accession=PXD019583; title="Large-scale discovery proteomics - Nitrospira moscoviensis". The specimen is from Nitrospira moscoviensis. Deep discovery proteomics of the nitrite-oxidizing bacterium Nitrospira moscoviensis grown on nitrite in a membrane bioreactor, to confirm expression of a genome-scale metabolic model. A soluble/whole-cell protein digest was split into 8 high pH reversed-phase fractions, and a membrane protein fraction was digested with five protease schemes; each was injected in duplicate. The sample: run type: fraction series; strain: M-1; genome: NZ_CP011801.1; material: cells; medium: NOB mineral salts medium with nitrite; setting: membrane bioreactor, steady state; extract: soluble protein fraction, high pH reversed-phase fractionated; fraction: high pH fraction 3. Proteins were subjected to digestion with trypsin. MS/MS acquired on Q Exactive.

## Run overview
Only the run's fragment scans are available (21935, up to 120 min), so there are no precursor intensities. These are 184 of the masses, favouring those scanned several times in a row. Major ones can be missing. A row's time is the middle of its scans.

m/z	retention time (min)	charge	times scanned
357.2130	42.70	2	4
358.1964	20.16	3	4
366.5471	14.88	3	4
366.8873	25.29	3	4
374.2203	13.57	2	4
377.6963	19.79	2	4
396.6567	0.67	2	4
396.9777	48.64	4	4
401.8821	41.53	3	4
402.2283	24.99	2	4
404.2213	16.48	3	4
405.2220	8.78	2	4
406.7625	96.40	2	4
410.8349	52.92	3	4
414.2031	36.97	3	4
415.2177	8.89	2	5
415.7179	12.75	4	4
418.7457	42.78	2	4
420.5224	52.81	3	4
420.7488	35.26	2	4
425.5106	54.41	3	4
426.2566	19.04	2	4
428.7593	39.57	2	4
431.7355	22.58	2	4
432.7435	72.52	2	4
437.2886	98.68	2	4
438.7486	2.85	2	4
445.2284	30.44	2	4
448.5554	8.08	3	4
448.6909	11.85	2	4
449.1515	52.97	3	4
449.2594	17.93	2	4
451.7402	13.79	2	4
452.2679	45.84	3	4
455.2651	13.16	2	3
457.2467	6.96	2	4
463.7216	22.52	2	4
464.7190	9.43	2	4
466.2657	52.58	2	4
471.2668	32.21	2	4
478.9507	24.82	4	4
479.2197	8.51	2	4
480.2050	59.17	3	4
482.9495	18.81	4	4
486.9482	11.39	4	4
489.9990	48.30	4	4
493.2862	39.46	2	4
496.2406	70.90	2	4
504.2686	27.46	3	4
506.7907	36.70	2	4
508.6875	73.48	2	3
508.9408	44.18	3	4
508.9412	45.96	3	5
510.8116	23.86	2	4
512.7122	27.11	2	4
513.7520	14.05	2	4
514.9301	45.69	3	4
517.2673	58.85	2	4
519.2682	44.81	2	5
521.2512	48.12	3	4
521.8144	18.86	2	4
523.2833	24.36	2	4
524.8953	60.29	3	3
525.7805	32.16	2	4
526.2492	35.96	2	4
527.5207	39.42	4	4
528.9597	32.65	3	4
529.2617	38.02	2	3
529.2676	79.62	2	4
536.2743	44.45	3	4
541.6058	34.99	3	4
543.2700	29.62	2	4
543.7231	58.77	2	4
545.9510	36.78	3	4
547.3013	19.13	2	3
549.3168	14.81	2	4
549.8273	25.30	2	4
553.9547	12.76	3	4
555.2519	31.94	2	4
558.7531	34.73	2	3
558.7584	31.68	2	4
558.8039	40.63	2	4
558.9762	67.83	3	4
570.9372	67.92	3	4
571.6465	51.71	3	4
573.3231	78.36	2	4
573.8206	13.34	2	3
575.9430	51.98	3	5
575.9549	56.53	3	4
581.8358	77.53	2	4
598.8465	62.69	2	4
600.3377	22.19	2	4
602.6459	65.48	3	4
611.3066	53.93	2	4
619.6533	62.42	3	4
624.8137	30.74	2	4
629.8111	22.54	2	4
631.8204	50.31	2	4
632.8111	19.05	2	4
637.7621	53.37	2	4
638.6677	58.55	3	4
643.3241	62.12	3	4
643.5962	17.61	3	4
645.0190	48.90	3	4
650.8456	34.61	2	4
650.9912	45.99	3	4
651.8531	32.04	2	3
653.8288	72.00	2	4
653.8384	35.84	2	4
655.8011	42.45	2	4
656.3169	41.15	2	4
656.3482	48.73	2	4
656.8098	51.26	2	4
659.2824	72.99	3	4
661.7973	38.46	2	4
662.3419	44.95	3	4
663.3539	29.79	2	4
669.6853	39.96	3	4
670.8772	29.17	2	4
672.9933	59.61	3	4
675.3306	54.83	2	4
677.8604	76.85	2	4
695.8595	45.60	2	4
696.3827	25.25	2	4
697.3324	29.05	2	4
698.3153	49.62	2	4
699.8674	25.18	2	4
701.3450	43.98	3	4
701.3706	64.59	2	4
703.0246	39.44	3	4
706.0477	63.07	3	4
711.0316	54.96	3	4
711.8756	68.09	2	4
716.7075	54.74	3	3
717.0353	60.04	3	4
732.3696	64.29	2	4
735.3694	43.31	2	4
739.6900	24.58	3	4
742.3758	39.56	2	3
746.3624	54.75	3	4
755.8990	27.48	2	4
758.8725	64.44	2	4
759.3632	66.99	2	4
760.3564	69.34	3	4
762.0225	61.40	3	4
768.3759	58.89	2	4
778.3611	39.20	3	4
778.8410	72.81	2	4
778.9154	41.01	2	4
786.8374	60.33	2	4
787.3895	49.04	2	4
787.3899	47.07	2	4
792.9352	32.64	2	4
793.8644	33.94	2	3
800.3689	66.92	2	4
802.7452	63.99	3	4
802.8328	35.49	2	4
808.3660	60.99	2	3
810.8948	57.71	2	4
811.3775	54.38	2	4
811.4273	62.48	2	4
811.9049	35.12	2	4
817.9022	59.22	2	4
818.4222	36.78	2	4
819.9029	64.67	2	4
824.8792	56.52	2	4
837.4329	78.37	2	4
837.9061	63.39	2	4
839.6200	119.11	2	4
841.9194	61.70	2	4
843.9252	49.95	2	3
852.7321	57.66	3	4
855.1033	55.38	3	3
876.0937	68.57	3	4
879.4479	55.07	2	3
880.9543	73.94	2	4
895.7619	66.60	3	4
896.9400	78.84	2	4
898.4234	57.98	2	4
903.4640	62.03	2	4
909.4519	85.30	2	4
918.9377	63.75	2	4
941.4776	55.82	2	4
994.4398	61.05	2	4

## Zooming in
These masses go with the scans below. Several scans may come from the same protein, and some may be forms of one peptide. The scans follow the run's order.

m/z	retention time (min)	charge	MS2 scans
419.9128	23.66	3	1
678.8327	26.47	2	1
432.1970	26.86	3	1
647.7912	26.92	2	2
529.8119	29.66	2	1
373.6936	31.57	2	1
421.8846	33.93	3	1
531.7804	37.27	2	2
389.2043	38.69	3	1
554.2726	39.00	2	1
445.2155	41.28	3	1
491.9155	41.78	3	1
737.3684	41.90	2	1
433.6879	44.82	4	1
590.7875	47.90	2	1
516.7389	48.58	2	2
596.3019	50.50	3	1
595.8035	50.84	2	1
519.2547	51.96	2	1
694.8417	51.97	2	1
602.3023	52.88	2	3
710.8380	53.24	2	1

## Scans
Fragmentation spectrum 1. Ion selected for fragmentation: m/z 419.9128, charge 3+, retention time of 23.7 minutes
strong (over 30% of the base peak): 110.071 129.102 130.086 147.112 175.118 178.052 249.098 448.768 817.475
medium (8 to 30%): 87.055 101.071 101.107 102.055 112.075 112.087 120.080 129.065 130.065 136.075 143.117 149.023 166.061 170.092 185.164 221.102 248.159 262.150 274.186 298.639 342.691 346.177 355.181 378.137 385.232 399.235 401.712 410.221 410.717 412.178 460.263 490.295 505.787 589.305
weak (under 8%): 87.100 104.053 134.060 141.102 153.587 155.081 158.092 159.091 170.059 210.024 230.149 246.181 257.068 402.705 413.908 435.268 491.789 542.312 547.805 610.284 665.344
Best hit: RRLEELVNTK
Estimated confidence: 98%
Source protein: CHASE3 domain-containing protein (NITMOv2_4532, A0A0K2GJ01)
Peak labels: 87.06: N immonium | 101.11: K immonium | 102.06: E immonium | 112.09: R-NH3 immonium | 129.10: y1-H2O | 130.09: y1-NH3 | 147.11: y1 | 230.15: y2-H2O | 248.16: y2 | 342.69: b5^2+ | 399.24: b6^2+ | 413.91: precursor-H2O^3+ | 448.77: b7^2+ | 505.79: b8^2+ | 542.31: y9-H2O^2+ | 547.81: b9-NH3^2+

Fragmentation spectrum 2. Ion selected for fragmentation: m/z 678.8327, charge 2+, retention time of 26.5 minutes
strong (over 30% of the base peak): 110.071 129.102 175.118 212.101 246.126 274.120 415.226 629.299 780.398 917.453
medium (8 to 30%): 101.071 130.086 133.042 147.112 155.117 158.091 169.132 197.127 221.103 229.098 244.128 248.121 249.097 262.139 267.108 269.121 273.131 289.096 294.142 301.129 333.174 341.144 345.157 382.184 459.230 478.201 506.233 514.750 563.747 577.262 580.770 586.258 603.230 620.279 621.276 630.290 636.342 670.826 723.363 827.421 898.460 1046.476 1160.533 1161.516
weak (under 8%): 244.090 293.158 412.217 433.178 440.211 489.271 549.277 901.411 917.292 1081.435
Best hit: VPNEHGSFNSLR
Estimated confidence: 99%
Source protein: CBM20 domain-containing protein (NITMOv2_3879, A0A0K2GH50)
Peak labels: 110.07: H immonium | 158.09: y1-NH3 | 169.13: a2 | 175.12: y1 | 197.13: b2 | 212.10: internal PN | 244.09: internal NE | 249.10: internal EH-H2O | 267.11: internal EH | 293.16: b3-H2O | 294.14: b3-NH3 | 341.14: internal PNE | 382.18: y7-NH3^2+ | 412.22: a4 | 440.21: b4 | 459.23: y8^2+ | 478.20: internal PNEH | 489.27: y4 | 514.75: y9-H2O^2+ | 580.77: y10^2+ | 629.30: y11^2+ | 636.34: y5 | 780.40: y7 | 917.45: y8 | 1160.53: y10

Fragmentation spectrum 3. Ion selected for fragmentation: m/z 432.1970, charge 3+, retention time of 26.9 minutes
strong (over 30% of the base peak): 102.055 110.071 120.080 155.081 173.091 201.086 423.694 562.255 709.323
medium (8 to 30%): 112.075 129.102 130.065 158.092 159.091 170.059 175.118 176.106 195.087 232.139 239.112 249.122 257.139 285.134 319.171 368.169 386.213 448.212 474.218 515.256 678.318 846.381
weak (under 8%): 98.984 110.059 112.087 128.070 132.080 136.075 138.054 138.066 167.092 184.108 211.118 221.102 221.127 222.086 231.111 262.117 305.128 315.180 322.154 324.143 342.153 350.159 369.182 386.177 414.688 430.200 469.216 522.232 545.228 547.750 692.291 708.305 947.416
Best hit: AEFTHFNESGR
Estimated confidence: 99%
Source protein: Cyclic pyranopterin monophosphate synthase (moaC, A0A0K2GAF4)
Peak labels: 102.06: E immonium | 110.07: H immonium | 112.09: R-NH3 immonium | 120.08: F immonium | 158.09: y1-NH3 | 173.09: a2 | 175.12: y1 | 201.09: b2 | 211.12: internal TH-CO | 221.10: internal TH-H2O | 221.13: internal FT-CO | 231.11: internal FT-H2O | 232.14: y2 | 239.11: internal TH | 249.12: internal FT | 257.14: internal HF-CO | 262.12: internal FN | 285.13: internal HF | 319.17: y3 | 414.69: y7-H2O^2+ | 423.69: y7^2+ | 430.20: y4-H2O | 448.21: y4 | 474.22: y8^2+ | 545.23: y5-NH3 | 547.75: y9^2+ | 562.26: y5 | 692.29: y6-NH3 | 709.32: y6 | 846.38: y7

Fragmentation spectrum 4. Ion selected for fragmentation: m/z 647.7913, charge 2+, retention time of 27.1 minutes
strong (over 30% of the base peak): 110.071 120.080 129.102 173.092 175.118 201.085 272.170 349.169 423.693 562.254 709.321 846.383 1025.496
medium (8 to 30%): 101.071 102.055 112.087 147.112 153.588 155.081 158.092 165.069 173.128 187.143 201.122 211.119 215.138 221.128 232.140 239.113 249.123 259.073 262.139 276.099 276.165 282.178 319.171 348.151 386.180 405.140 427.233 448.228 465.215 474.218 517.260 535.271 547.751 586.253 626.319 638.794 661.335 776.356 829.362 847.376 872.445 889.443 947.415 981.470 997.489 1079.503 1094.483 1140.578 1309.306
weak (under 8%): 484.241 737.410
Same neutral mass as scan 3, in a different charge state and at about the same time. The peaks in common include that scan's y2, y3, y5, y6, y7, y7^2+, y8^2+ and y9^2+.
Best hit: AEFTHFNESGR
Estimated confidence: 99%
Source protein: Cyclic pyranopterin monophosphate synthase (moaC, A0A0K2GAF4)
Peak labels: 102.06: E immonium | 110.07: H immonium | 112.09: R-NH3 immonium | 120.08: F immonium | 158.09: y1-NH3 | 173.09: a2 | 175.12: y1 | 201.09: b2 | 211.12: internal TH-CO | 221.13: internal FT-CO | 232.14: y2 | 239.11: internal TH | 249.12: internal FT | 319.17: y3 | 348.15: b3 | 386.18: internal FTH | 423.69: y7^2+ | 465.22: y8-H2O^2+ | 474.22: y8^2+ | 547.75: y9^2+ | 562.25: y5 | 586.25: b5 | 638.79: precursor-H2O^2+ | 709.32: y6 | 829.36: b7-H2O | 846.38: y7 | 847.38: b7 | 947.42: y8 | 1094.48: y9

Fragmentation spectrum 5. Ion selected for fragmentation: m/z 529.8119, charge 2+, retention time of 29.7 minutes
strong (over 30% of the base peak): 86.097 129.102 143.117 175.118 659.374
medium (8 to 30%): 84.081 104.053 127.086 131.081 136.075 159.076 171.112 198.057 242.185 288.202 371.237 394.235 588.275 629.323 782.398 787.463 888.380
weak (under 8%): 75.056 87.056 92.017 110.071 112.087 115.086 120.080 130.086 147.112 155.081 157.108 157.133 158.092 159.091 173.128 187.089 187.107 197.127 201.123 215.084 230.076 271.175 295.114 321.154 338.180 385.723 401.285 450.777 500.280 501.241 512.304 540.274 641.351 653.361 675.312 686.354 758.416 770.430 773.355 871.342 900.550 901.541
Best hit: SALKEELLR
Estimated confidence: 99%
Source protein: CHASE3 domain-containing protein (NITMOv2_4532, A0A0K2GJ01)
Peak labels: 84.08: K-NH3 immonium | 86.10: L/I immonium | 112.09: R-NH3 immonium | 131.08: a2 | 157.11: y1-H2O | 158.09: y1-NH3 | 159.08: b2 | 175.12: y1 | 242.19: internal LK | 271.18: y2-NH3 | 288.20: y2 | 385.72: y6-NH3^2+ | 394.24: y6^2+ | 401.29: y3 | 450.78: y7^2+ | 659.37: y5 | 770.43: y6-NH3 | 787.46: y6 | 900.55: y7
Probable co-eluting peptide: GIDNASYYR [z=2] - 171.11: b2 | 338.18: y2 | 501.24: y3 | 588.28: y4 | 773.36: y6 | 888.38: y7

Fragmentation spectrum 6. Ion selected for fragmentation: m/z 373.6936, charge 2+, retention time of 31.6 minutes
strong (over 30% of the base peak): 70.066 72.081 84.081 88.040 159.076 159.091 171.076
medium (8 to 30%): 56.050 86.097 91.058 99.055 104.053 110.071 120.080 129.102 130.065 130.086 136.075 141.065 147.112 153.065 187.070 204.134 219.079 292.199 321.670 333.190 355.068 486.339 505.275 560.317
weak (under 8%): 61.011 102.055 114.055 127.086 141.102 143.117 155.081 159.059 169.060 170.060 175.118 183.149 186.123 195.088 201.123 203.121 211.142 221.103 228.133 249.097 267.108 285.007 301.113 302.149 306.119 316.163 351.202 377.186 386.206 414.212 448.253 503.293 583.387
Best hit: DAGGLWK
Estimated confidence: 98%
Source protein: CBM20 domain-containing protein (NITMOv2_3879, A0A0K2GH50)
Peak labels: 84.08: K-NH3 immonium | 86.10: L/I immonium | 88.04: a1 | 129.10: y1-H2O | 130.09: y1-NH3 | 147.11: y1 | 159.08: a2 | 159.09: W immonium | 169.06: b2-H2O | 187.07: b2 | 228.13: internal GGL | 301.11: b4 | 316.16: y2-NH3 | 333.19: y2 | 414.21: internal GGLW | 503.29: y4 | 560.32: y5

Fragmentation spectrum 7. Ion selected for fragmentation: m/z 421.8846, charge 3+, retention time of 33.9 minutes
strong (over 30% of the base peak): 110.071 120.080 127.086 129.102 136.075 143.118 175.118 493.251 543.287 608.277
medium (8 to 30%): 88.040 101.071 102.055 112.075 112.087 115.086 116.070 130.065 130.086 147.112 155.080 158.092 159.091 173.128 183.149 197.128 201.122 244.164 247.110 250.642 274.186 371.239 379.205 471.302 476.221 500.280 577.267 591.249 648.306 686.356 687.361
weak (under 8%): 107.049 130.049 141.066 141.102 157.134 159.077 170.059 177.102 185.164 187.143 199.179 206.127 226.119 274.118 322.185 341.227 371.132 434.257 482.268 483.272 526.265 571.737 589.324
Best hit: RLASDIDNGFR
Estimated confidence: 99%
Source protein: CHASE3 domain-containing protein (NITMOv2_4532, A0A0K2GJ01)
Peak labels: 88.04: D immonium | 112.09: R-NH3 immonium | 120.08: F immonium | 127.09: b2-NH3^2+ | 158.09: y1-NH3 | 175.12: y1 | 322.19: y2 | 341.23: b3 | 379.21: y3 | 476.22: y4-NH3 | 493.25: y4 | 526.27: b5-NH3 | 543.29: b5 | 591.25: y5-NH3 | 608.28: y5

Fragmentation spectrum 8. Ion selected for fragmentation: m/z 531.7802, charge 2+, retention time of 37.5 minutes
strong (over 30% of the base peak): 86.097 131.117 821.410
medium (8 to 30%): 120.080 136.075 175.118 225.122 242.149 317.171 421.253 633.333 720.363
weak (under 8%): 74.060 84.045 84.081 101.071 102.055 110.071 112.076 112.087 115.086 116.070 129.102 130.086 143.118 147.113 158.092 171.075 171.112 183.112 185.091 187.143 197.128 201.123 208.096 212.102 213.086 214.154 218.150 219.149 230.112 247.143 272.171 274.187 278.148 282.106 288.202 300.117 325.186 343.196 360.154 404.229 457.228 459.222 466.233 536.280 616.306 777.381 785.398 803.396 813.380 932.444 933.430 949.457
Best hit: LQTSPDFVR
Estimated confidence: 99%
Source protein: Light-independent protochlorophyllide reductase subunit B-like C-terminal domain-containing protein (NITMOv2_0362, A0A0K2G763)
Peak labels: 74.06: T immonium | 84.05: Q-NH3 immonium | 86.10: L/I immonium | 101.07: Q immonium | 112.09: R-NH3 immonium | 120.08: F immonium | 158.09: y1-NH3 | 175.12: y1 | 185.09: internal SP | 212.10: internal QT-H2O | 213.09: internal PD | 214.15: a2 | 219.15: internal FV-CO | 225.12: b2-NH3 | 230.11: internal QT | 242.15: b2 | 247.14: internal FV | 274.19: y2 | 282.11: internal SPD-H2O | 300.12: internal SPD | 317.17: y5^2+ | 325.19: b3-H2O | 343.20: b3 | 360.15: internal PDF | 404.23: y3-NH3 | 421.25: y3 | 459.22: internal PDFV | 466.23: y8-H2O^2+ | 536.28: y4 | 616.31: y5-NH3 | 633.33: y5 | 720.36: y6 | 803.40: y7-H2O | 821.41: y7 | 932.44: y8-NH3

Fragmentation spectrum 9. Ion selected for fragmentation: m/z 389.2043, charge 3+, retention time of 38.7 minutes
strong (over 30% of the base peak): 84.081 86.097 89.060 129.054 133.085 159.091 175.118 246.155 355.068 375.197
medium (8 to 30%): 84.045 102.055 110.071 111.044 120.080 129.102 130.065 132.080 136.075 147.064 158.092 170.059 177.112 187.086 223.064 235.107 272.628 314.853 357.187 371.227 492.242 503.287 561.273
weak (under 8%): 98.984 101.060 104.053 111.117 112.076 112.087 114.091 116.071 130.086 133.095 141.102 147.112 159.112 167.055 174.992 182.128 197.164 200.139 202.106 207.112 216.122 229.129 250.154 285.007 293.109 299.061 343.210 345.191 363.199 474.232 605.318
Best hit: KAYELWEAR
Estimated confidence: 99%
Source protein: DUF2934 domain-containing protein (NITMOv2_3827, A0A0K2GGZ9)
Peak labels: 84.05: E-H2O immonium | 84.08: K-NH3 immonium | 86.10: L/I immonium | 102.06: E immonium | 112.09: R-NH3 immonium | 136.08: Y immonium | 158.09: y1-NH3 | 159.09: W immonium | 175.12: y1 | 182.13: b2-H2O | 200.14: b2 | 207.11: internal AY-CO | 229.13: y2-NH3 | 235.11: internal AY | 246.16: y2 | 272.63: y4-NH3^2+ | 293.11: internal YE | 345.19: b3-H2O | 357.19: y3-H2O | 363.20: b3 | 375.20: y3 | 474.23: b4-H2O | 492.24: b4 | 561.27: y4 | 605.32: b5

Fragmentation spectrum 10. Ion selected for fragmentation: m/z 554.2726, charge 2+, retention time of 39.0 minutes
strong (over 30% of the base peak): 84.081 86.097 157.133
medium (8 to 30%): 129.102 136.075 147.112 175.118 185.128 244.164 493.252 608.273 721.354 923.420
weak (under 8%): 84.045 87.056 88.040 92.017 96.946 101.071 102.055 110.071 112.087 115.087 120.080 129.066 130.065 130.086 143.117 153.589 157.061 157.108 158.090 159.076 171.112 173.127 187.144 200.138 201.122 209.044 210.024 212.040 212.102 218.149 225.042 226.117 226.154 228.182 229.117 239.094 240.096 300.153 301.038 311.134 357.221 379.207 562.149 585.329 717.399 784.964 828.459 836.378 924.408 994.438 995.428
Against scan 7, this peptide measures about 156.10 Da lighter. Shared peaks include that scan's y1, y3, y4 and y5. Shifted by that mass: scan 7's b3 to 185.13 (b2 here).
Best hit: LASDIDNGFR
Estimated confidence: 99%
Source protein: CHASE3 domain-containing protein (NITMOv2_4532, A0A0K2GJ01)
Peak labels: 86.10: L/I immonium | 87.06: N immonium | 88.04: D immonium | 112.09: R-NH3 immonium | 120.08: F immonium | 157.11: y1-H2O | 157.13: a2 | 158.09: y1-NH3 | 159.08: internal AS | 175.12: y1 | 185.13: b2 | 201.12: internal DI-CO | 229.12: internal DI | 244.16: a3 | 379.21: y3 | 493.25: y4 | 608.27: y5 | 721.35: y6 | 836.38: y7 | 923.42: y8

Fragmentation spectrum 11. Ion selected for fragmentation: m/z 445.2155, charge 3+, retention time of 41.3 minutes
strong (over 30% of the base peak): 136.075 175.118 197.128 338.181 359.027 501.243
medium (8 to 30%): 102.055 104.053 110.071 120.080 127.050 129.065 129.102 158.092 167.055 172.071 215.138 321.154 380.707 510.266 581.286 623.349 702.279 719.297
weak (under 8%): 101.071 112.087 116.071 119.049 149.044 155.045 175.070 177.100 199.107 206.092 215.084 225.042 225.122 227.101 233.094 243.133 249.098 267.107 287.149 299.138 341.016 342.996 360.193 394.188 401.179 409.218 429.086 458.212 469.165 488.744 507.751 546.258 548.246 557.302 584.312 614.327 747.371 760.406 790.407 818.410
Best hit: EIDSEHLTSFR
Estimated confidence: 99%
Source protein: Light-independent protochlorophyllide reductase subunit B-like C-terminal domain-containing protein (NITMOv2_0362, A0A0K2G763)
Peak labels: 102.06: a1 | 110.07: H immonium | 112.09: R-NH3 immonium | 120.08: F immonium | 158.09: y1-NH3 | 175.12: y1 | 215.14: a2 | 225.12: b2-H2O | 243.13: b2 | 380.71: y6^2+ | 409.22: y3 | 469.17: internal DSEH | 488.74: y8^2+ | 510.27: y4 | 546.26: y9^2+ | 623.35: y5 | 760.41: y6

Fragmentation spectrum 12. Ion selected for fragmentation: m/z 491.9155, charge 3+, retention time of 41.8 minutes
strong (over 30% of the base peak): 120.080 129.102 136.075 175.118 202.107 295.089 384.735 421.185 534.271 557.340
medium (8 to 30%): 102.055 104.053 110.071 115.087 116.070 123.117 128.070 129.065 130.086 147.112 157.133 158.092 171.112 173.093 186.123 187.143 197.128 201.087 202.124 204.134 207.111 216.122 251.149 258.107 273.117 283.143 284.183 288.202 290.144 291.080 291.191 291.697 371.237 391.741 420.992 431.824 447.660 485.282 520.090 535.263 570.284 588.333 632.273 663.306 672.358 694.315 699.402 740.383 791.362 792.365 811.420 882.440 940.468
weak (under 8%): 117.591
Best hit: KPEGGTLGAELMDR
Estimated confidence: 99%
Source protein: Light-independent protochlorophyllide reductase subunit B-like C-terminal domain-containing protein (NITMOv2_0362, A0A0K2G763)
Peak labels: 102.06: E immonium | 104.05: M immonium | 158.09: y1-NH3 | 175.12: y1 | 258.11: internal GAE | 273.12: y2-NH3 | 290.14: y2 | 421.19: y3 | 534.27: y4 | 570.28: b6 | 663.31: y5 | 740.38: b8 | 791.36: y7 | 811.42: b9 | 940.47: b10

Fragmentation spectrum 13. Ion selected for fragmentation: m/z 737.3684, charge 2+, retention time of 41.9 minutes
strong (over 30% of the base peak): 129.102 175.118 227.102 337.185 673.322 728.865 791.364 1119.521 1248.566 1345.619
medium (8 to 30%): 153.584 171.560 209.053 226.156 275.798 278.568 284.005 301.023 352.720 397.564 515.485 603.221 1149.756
Best hit: KPEGGTLGAELMDR
Estimated confidence: 90%
Source protein: Light-independent protochlorophyllide reductase subunit B-like C-terminal domain-containing protein (NITMOv2_0362, A0A0K2G763)
Peak labels: 175.12: y1 | 226.16: b2 | 227.10: internal PE | 337.19: b3-H2O | 673.32: y13^2+ | 728.87: precursor-NH3^2+ | 791.36: y7 | 1119.52: y11 | 1248.57: y12 | 1345.62: y13

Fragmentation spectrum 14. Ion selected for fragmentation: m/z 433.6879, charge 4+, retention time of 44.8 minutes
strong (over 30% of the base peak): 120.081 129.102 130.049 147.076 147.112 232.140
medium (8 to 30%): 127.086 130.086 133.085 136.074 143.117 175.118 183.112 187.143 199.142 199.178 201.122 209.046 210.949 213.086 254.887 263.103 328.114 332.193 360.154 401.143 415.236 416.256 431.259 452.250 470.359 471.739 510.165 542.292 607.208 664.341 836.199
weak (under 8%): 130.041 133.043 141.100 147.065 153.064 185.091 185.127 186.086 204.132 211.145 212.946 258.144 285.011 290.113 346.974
Best hit: not identified

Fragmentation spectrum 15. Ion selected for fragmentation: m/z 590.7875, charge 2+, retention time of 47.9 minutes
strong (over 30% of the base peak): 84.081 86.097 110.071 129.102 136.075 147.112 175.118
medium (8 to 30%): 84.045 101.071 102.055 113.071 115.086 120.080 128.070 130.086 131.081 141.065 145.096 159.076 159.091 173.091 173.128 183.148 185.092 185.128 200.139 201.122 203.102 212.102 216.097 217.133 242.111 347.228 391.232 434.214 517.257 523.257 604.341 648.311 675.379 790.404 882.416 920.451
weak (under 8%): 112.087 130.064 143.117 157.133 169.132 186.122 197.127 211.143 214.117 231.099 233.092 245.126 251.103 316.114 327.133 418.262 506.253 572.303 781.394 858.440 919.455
Best hit: ASTEDAWASLK picked at isotope +2
Estimated confidence: 99%
Source protein: Coiled coil domain-containing protein (NITMOv2_3897, A0A0K2GHF3)
Peak labels: 84.05: E-H2O immonium | 84.08: K-NH3 immonium | 86.10: L/I immonium | 102.06: E immonium | 129.10: y1-H2O | 130.09: y1-NH3 | 131.08: a2 | 141.07: b2-H2O | 147.11: y1 | 159.08: b2 | 159.09: W immonium | 242.11: b3-H2O | 316.11: internal EDA | 347.23: y3 | 418.26: y4 | 604.34: y5 | 675.38: y6 | 790.40: y7 | 919.46: y8 | 920.45: y8 13C

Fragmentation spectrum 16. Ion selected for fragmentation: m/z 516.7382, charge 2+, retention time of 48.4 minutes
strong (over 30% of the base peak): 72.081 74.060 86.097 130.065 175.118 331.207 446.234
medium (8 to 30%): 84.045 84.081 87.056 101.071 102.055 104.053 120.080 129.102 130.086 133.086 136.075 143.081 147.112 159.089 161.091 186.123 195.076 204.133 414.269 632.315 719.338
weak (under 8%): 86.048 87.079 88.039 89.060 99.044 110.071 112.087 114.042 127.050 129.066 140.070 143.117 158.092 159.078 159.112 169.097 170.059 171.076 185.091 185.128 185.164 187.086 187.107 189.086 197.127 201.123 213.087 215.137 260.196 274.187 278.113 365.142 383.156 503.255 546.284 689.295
Best hit: [Gln->pyro-Glu]-QTTSWDGVR
Estimated confidence: 99%
Source protein: EVE domain-containing protein (NITMOv2_4415, A0A0K2GIL6)
Peak labels: 72.08: V immonium | 74.06: T immonium | 84.05: a1 | 88.04: D immonium | 101.07: Q immonium | 112.09: R-NH3 immonium | 158.09: y1-NH3 | 159.09: W immonium | 175.12: y1 | 185.09: a2 | 195.08: b2-H2O | 213.09: b2 | 274.19: y2 | 331.21: y3 | 383.16: b4-H2O | 446.23: y4 | 632.32: y5 | 719.34: y6

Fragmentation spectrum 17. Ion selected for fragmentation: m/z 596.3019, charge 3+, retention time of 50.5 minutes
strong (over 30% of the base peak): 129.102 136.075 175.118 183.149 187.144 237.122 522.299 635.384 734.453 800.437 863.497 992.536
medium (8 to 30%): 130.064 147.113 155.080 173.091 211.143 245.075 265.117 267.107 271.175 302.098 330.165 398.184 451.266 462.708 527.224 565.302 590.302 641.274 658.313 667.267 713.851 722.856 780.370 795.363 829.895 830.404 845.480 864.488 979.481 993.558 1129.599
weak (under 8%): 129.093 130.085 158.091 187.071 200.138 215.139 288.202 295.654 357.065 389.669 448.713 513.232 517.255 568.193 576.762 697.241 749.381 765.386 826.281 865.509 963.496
Best hit: KVDEGEHEEVLAYLR
Estimated confidence: 99%
Source protein: CHASE3 domain-containing protein (NITMOv2_4532, A0A0K2GJ01)
Peak labels: 136.08: Y immonium | 158.09: y1-NH3 | 175.12: y1 | 187.07: internal EG | 211.14: b2-NH3 | 245.08: internal DE | 267.11: internal EH | 271.18: y2-NH3 | 288.20: y2 | 302.10: internal DEG | 389.67: b7-NH3^2+ | 398.18: b7^2+ | 451.27: y3 | 462.71: b8^2+ | 522.30: y4 | 527.22: b9^2+ | 565.30: y9^2+ | 576.76: b10^2+ | 590.30: precursor-H2O^3+ | 635.38: y5 | 641.27: b6-NH3 | 658.31: b6 | 713.85: y12-H2O^2+ | 722.86: y12^2+ | 734.45: y6 | 780.37: y13^2+ | 795.36: b7 | 829.90: y14^2+ | 830.40: y14^2+ 13C | 845.48: y7-H2O | 863.50: y7 | 992.54: y8 | 1129.60: y9

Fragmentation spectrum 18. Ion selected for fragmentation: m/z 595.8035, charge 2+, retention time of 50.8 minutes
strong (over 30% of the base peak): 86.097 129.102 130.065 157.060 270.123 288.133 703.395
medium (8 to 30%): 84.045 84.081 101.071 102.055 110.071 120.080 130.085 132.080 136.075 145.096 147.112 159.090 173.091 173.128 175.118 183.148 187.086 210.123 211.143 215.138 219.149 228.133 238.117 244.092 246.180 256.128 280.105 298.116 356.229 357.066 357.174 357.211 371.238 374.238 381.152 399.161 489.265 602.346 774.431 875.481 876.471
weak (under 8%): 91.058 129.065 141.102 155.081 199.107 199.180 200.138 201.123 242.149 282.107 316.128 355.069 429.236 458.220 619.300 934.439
Best hit: EWTATLDQVK
Estimated confidence: 99%
Source protein: Coiled coil domain-containing protein (NITMOv2_3897, A0A0K2GHF3)
Peak labels: 84.05: E-H2O immonium | 84.08: K-NH3 immonium | 86.10: L/I immonium | 101.07: Q immonium | 102.06: a1 | 129.10: y1-H2O | 130.09: y1-NH3 | 147.11: y1 | 159.09: W immonium | 246.18: y2 | 288.13: a2 | 298.12: b2-H2O | 316.13: b2 | 356.23: y3-H2O | 357.17: internal LDQ | 357.21: y3-NH3 | 374.24: y3 | 399.16: b3-H2O | 429.24: y8-H2O^2+ | 458.22: internal TLDQ | 489.27: y4 | 602.35: y5 | 703.40: y6 | 774.43: y7 | 875.48: y8

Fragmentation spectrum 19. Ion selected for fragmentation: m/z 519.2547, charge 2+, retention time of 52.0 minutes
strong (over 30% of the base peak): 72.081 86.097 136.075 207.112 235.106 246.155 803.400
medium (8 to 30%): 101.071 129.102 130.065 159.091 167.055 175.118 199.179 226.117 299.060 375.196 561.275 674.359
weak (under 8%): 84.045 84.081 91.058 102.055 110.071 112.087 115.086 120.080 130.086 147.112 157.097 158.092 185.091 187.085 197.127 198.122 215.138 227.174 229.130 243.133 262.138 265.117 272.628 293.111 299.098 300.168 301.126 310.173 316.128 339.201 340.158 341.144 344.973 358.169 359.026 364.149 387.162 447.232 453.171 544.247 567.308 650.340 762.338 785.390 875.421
Against scan 9, this peptide measures about 128.10 Da lighter. Shared peaks include scan 9's y1, y2, y3 and y4. Shifted by that mass: that scan's b3 to 235.11 (b2 here), b4 to 364.15 (b3 here).
Best hit: AYELWEAR
Estimated confidence: 99%
Source protein: DUF2934 domain-containing protein (NITMOv2_3827, A0A0K2GGZ9)
Peak labels: 84.05: E-H2O immonium | 86.10: L/I immonium | 102.06: E immonium | 112.09: R-NH3 immonium | 136.08: Y immonium | 158.09: y1-NH3 | 159.09: W immonium | 175.12: y1 | 207.11: a2 | 215.14: internal EL-CO | 229.13: y2-NH3 | 235.11: b2 | 243.13: internal EL | 246.16: y2 | 265.12: internal YE-CO | 272.63: y4-NH3^2+ | 293.11: internal YE | 300.17: internal LW | 316.13: internal WE | 358.17: y3-NH3 | 364.15: b3 | 375.20: y3 | 387.16: internal WEA | 544.25: y4-NH3 | 561.28: y4 | 674.36: y5 | 785.39: y6-H2O | 803.40: y6
Probable co-eluting peptide: ILDPQIIGEEHYK [z=3] - 147.11: y1 | 227.17: b2 | 310.17: y2 | 447.23: y3 | 567.31: b5 | 762.34: y6 | 875.42: y7

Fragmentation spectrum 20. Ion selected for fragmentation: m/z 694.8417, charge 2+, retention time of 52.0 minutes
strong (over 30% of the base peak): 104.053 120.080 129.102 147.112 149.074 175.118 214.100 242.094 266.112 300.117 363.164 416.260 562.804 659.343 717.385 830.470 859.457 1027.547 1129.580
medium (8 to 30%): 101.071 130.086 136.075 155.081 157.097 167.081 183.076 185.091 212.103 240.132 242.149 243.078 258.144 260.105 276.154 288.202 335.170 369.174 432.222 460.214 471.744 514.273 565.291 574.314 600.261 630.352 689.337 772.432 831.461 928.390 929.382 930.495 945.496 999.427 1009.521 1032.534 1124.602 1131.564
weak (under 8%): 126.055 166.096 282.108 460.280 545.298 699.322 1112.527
Best hit: MQPSDISVDQIR
Estimated confidence: 99%
Source protein: Polymerase beta nucleotidyltransferase domain-containing protein (NITMOv2_2741, A0A0K2GDX1)
Peak labels: 101.07: Q immonium | 104.05: M immonium | 175.12: y1 | 242.09: b2-H2O | 243.08: b2-NH3 | 260.11: b2 | 282.11: internal PSD-H2O | 288.20: y2 | 300.12: internal PSD | 416.26: y3 | 565.29: y10^2+ | 630.35: y5 | 717.39: y6 | 830.47: y7 | 945.50: y8 | 1032.53: y9 | 1129.58: y10

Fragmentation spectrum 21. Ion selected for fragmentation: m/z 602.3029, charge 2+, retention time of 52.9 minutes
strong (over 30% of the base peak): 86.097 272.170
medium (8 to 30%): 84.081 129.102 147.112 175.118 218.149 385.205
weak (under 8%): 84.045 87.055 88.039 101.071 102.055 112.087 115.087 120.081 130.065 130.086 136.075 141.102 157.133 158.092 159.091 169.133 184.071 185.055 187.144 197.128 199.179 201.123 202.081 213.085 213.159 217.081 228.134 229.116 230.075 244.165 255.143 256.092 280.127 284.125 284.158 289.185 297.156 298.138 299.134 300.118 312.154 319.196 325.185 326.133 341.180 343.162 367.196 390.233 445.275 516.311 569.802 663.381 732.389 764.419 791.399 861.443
Best hit: GGVEETWANLK
Estimated confidence: 90%
Source protein: Coiled coil domain-containing protein (NITMOv2_3897, A0A0K2GHF3)
Peak labels: 84.05: E-H2O immonium | 84.08: K-NH3 immonium | 86.10: L/I immonium | 87.06: a2 | 102.06: E immonium | 129.10: y1-H2O | 130.09: y1-NH3 | 147.11: y1 | 159.09: W immonium | 343.16: b4 | 445.28: y4 | 861.44: y7

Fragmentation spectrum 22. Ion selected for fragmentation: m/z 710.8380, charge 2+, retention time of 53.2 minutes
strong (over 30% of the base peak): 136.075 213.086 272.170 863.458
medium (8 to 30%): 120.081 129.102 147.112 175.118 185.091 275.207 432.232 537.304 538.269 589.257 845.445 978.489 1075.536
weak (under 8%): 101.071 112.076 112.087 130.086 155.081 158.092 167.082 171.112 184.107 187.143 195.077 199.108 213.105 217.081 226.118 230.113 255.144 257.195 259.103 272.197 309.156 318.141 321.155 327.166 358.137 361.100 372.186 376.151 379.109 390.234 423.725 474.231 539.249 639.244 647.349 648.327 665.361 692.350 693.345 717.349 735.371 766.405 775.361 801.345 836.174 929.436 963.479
Best hit: [Gln->pyro-Glu]-QAYPDPTQFDKK
Estimated confidence: 99%
Source protein: EVE domain-containing protein (NITMOv2_4415, A0A0K2GIL6)
Peak labels: 101.07: Q immonium | 120.08: F immonium | 129.10: y1-H2O | 130.09: y1-NH3 | 136.08: Y immonium | 147.11: y1 | 155.08: a2 | 171.11: internal PT-CO | 185.09: internal PD-CO | 199.11: internal PT | 213.09: internal PD | 230.11: internal TQ | 257.20: y2-H2O | 275.21: y2 | 309.16: internal PTQ-H2O | 318.14: a3 | 327.17: internal PTQ | 376.15: internal YPD | 390.23: y3 | 423.73: y7-NH3^2+ | 432.23: y7^2+ | 474.23: internal PTQF | 537.30: y4 | 538.27: y9^2+ | 589.26: internal PTQFD | 647.35: y5-H2O | 648.33: y5-NH3 | 665.36: y5 | 717.35: internal PTQFDK | 766.41: y6 | 845.45: y7-H2O | 863.46: y7 | 978.49: y8 | 1075.54: y9

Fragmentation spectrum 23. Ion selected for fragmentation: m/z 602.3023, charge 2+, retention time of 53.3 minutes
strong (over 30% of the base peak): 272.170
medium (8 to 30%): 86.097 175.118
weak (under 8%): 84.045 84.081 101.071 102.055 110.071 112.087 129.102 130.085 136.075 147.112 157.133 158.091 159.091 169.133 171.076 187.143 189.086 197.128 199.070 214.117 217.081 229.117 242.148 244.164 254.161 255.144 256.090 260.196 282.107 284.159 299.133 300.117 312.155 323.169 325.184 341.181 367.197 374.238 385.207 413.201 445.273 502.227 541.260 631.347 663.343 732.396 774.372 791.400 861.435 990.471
The same precursor as scan 21 and at about the same time. The peaks in common include scan 21's y1, y4 and y7.
Best hit: GGVEETWANLK
Estimated confidence: 90%
Source protein: Coiled coil domain-containing protein (NITMOv2_3897, A0A0K2GHF3)
Peak labels: 84.05: E-H2O immonium | 84.08: K-NH3 immonium | 86.10: L/I immonium | 102.06: E immonium | 129.10: y1-H2O | 130.09: y1-NH3 | 147.11: y1 | 159.09: W immonium | 214.12: b3 | 260.20: y2 | 374.24: y3 | 445.27: y4 | 631.35: y5 | 732.40: y6 | 861.44: y7 | 990.47: y8

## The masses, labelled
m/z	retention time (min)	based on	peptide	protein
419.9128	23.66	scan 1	RRLEELVNTK	CHASE3 domain-containing protein (A0A0K2GJ01)
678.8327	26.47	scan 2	VPNEHGSFNSLR	CBM20 domain-containing protein (A0A0K2GH50)
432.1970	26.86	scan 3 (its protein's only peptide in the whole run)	AEFTHFNESGR	moaC (rests on one peptide)
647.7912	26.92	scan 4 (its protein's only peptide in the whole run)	AEFTHFNESGR	moaC (rests on one peptide)
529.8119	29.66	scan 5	SALKEELLR	CHASE3 domain-containing protein (A0A0K2GJ01)
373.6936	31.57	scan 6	DAGGLWK	CBM20 domain-containing protein (A0A0K2GH50)
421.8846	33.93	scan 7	RLASDIDNGFR	CHASE3 domain-containing protein (A0A0K2GJ01)
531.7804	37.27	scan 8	LQTSPDFVR	Light-independent protochlorophyllide reductase subunit B-like C-terminal domain-containing protein (A0A0K2G763)
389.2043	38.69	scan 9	KAYELWEAR	DUF2934 domain-containing protein (A0A0K2GGZ9)
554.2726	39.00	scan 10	LASDIDNGFR	CHASE3 domain-containing protein (A0A0K2GJ01)
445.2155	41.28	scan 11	EIDSEHLTSFR	Light-independent protochlorophyllide reductase subunit B-like C-terminal domain-containing protein (A0A0K2G763)
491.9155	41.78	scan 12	KPEGGTLGAELMDR	Light-independent protochlorophyllide reductase subunit B-like C-terminal domain-containing protein (A0A0K2G763)
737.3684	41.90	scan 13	KPEGGTLGAELMDR	Light-independent protochlorophyllide reductase subunit B-like C-terminal domain-containing protein (A0A0K2G763)
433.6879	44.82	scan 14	unlabelled	-
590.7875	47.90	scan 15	ASTEDAWASLK picked at isotope +2	Coiled coil domain-containing protein (A0A0K2GHF3)
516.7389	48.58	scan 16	[Gln->pyro-Glu]-QTTSWDGVR	EVE domain-containing protein (A0A0K2GIL6)
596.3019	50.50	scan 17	KVDEGEHEEVLAYLR	CHASE3 domain-containing protein (A0A0K2GJ01)
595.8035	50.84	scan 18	EWTATLDQVK	Coiled coil domain-containing protein (A0A0K2GHF3)
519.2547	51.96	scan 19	AYELWEAR	DUF2934 domain-containing protein (A0A0K2GGZ9)
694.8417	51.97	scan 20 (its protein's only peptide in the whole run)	MQPSDISVDQIR	Polymerase beta nucleotidyltransferase domain-containing protein (A0A0K2GDX1) (rests on one peptide)
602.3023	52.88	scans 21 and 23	GGVEETWANLK	Coiled coil domain-containing protein (A0A0K2GHF3)
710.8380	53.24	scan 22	[Gln->pyro-Glu]-QAYPDPTQFDKK	EVE domain-containing protein (A0A0K2GIL6)

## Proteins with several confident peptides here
- Scans 1, 5, 7, 10 and 17: 5 peptides of CHASE3 domain-containing protein (NITMOv2_4532, A0A0K2GJ01). These scans cover residues 47-55, 58-68, 115-124 and 130-144 of its 213 residues.
- Scans 2 and 6: 2 peptides of CBM20 domain-containing protein (NITMOv2_3879, A0A0K2GH50). These scans cover residues 47-53 and 84-95 of its 98 residues.
- Scans 8, 11, 12 and 13: 3 peptides of Light-independent protochlorophyllide reductase subunit B-like C-terminal domain-containing protein (NITMOv2_0362, A0A0K2G763). These scans cover residues 215-223, 241-251 and 309-322 of its 333 residues.
- Scans 9 and 19: 2 peptides of DUF2934 domain-containing protein (NITMOv2_3827, A0A0K2GGZ9). These scans cover residues 35-43 of its 70 residues.
- Scans 15, 18, 21 and 23: 3 peptides of Coiled coil domain-containing protein (NITMOv2_3897, A0A0K2GHF3). These scans cover residues 17-26 and 63-84 of its 95 residues.
- Scans 16 and 22: 2 peptides of EVE domain-containing protein (NITMOv2_4415, A0A0K2GIL6). These scans cover residues 35-43 and 81-92 of its 164 residues.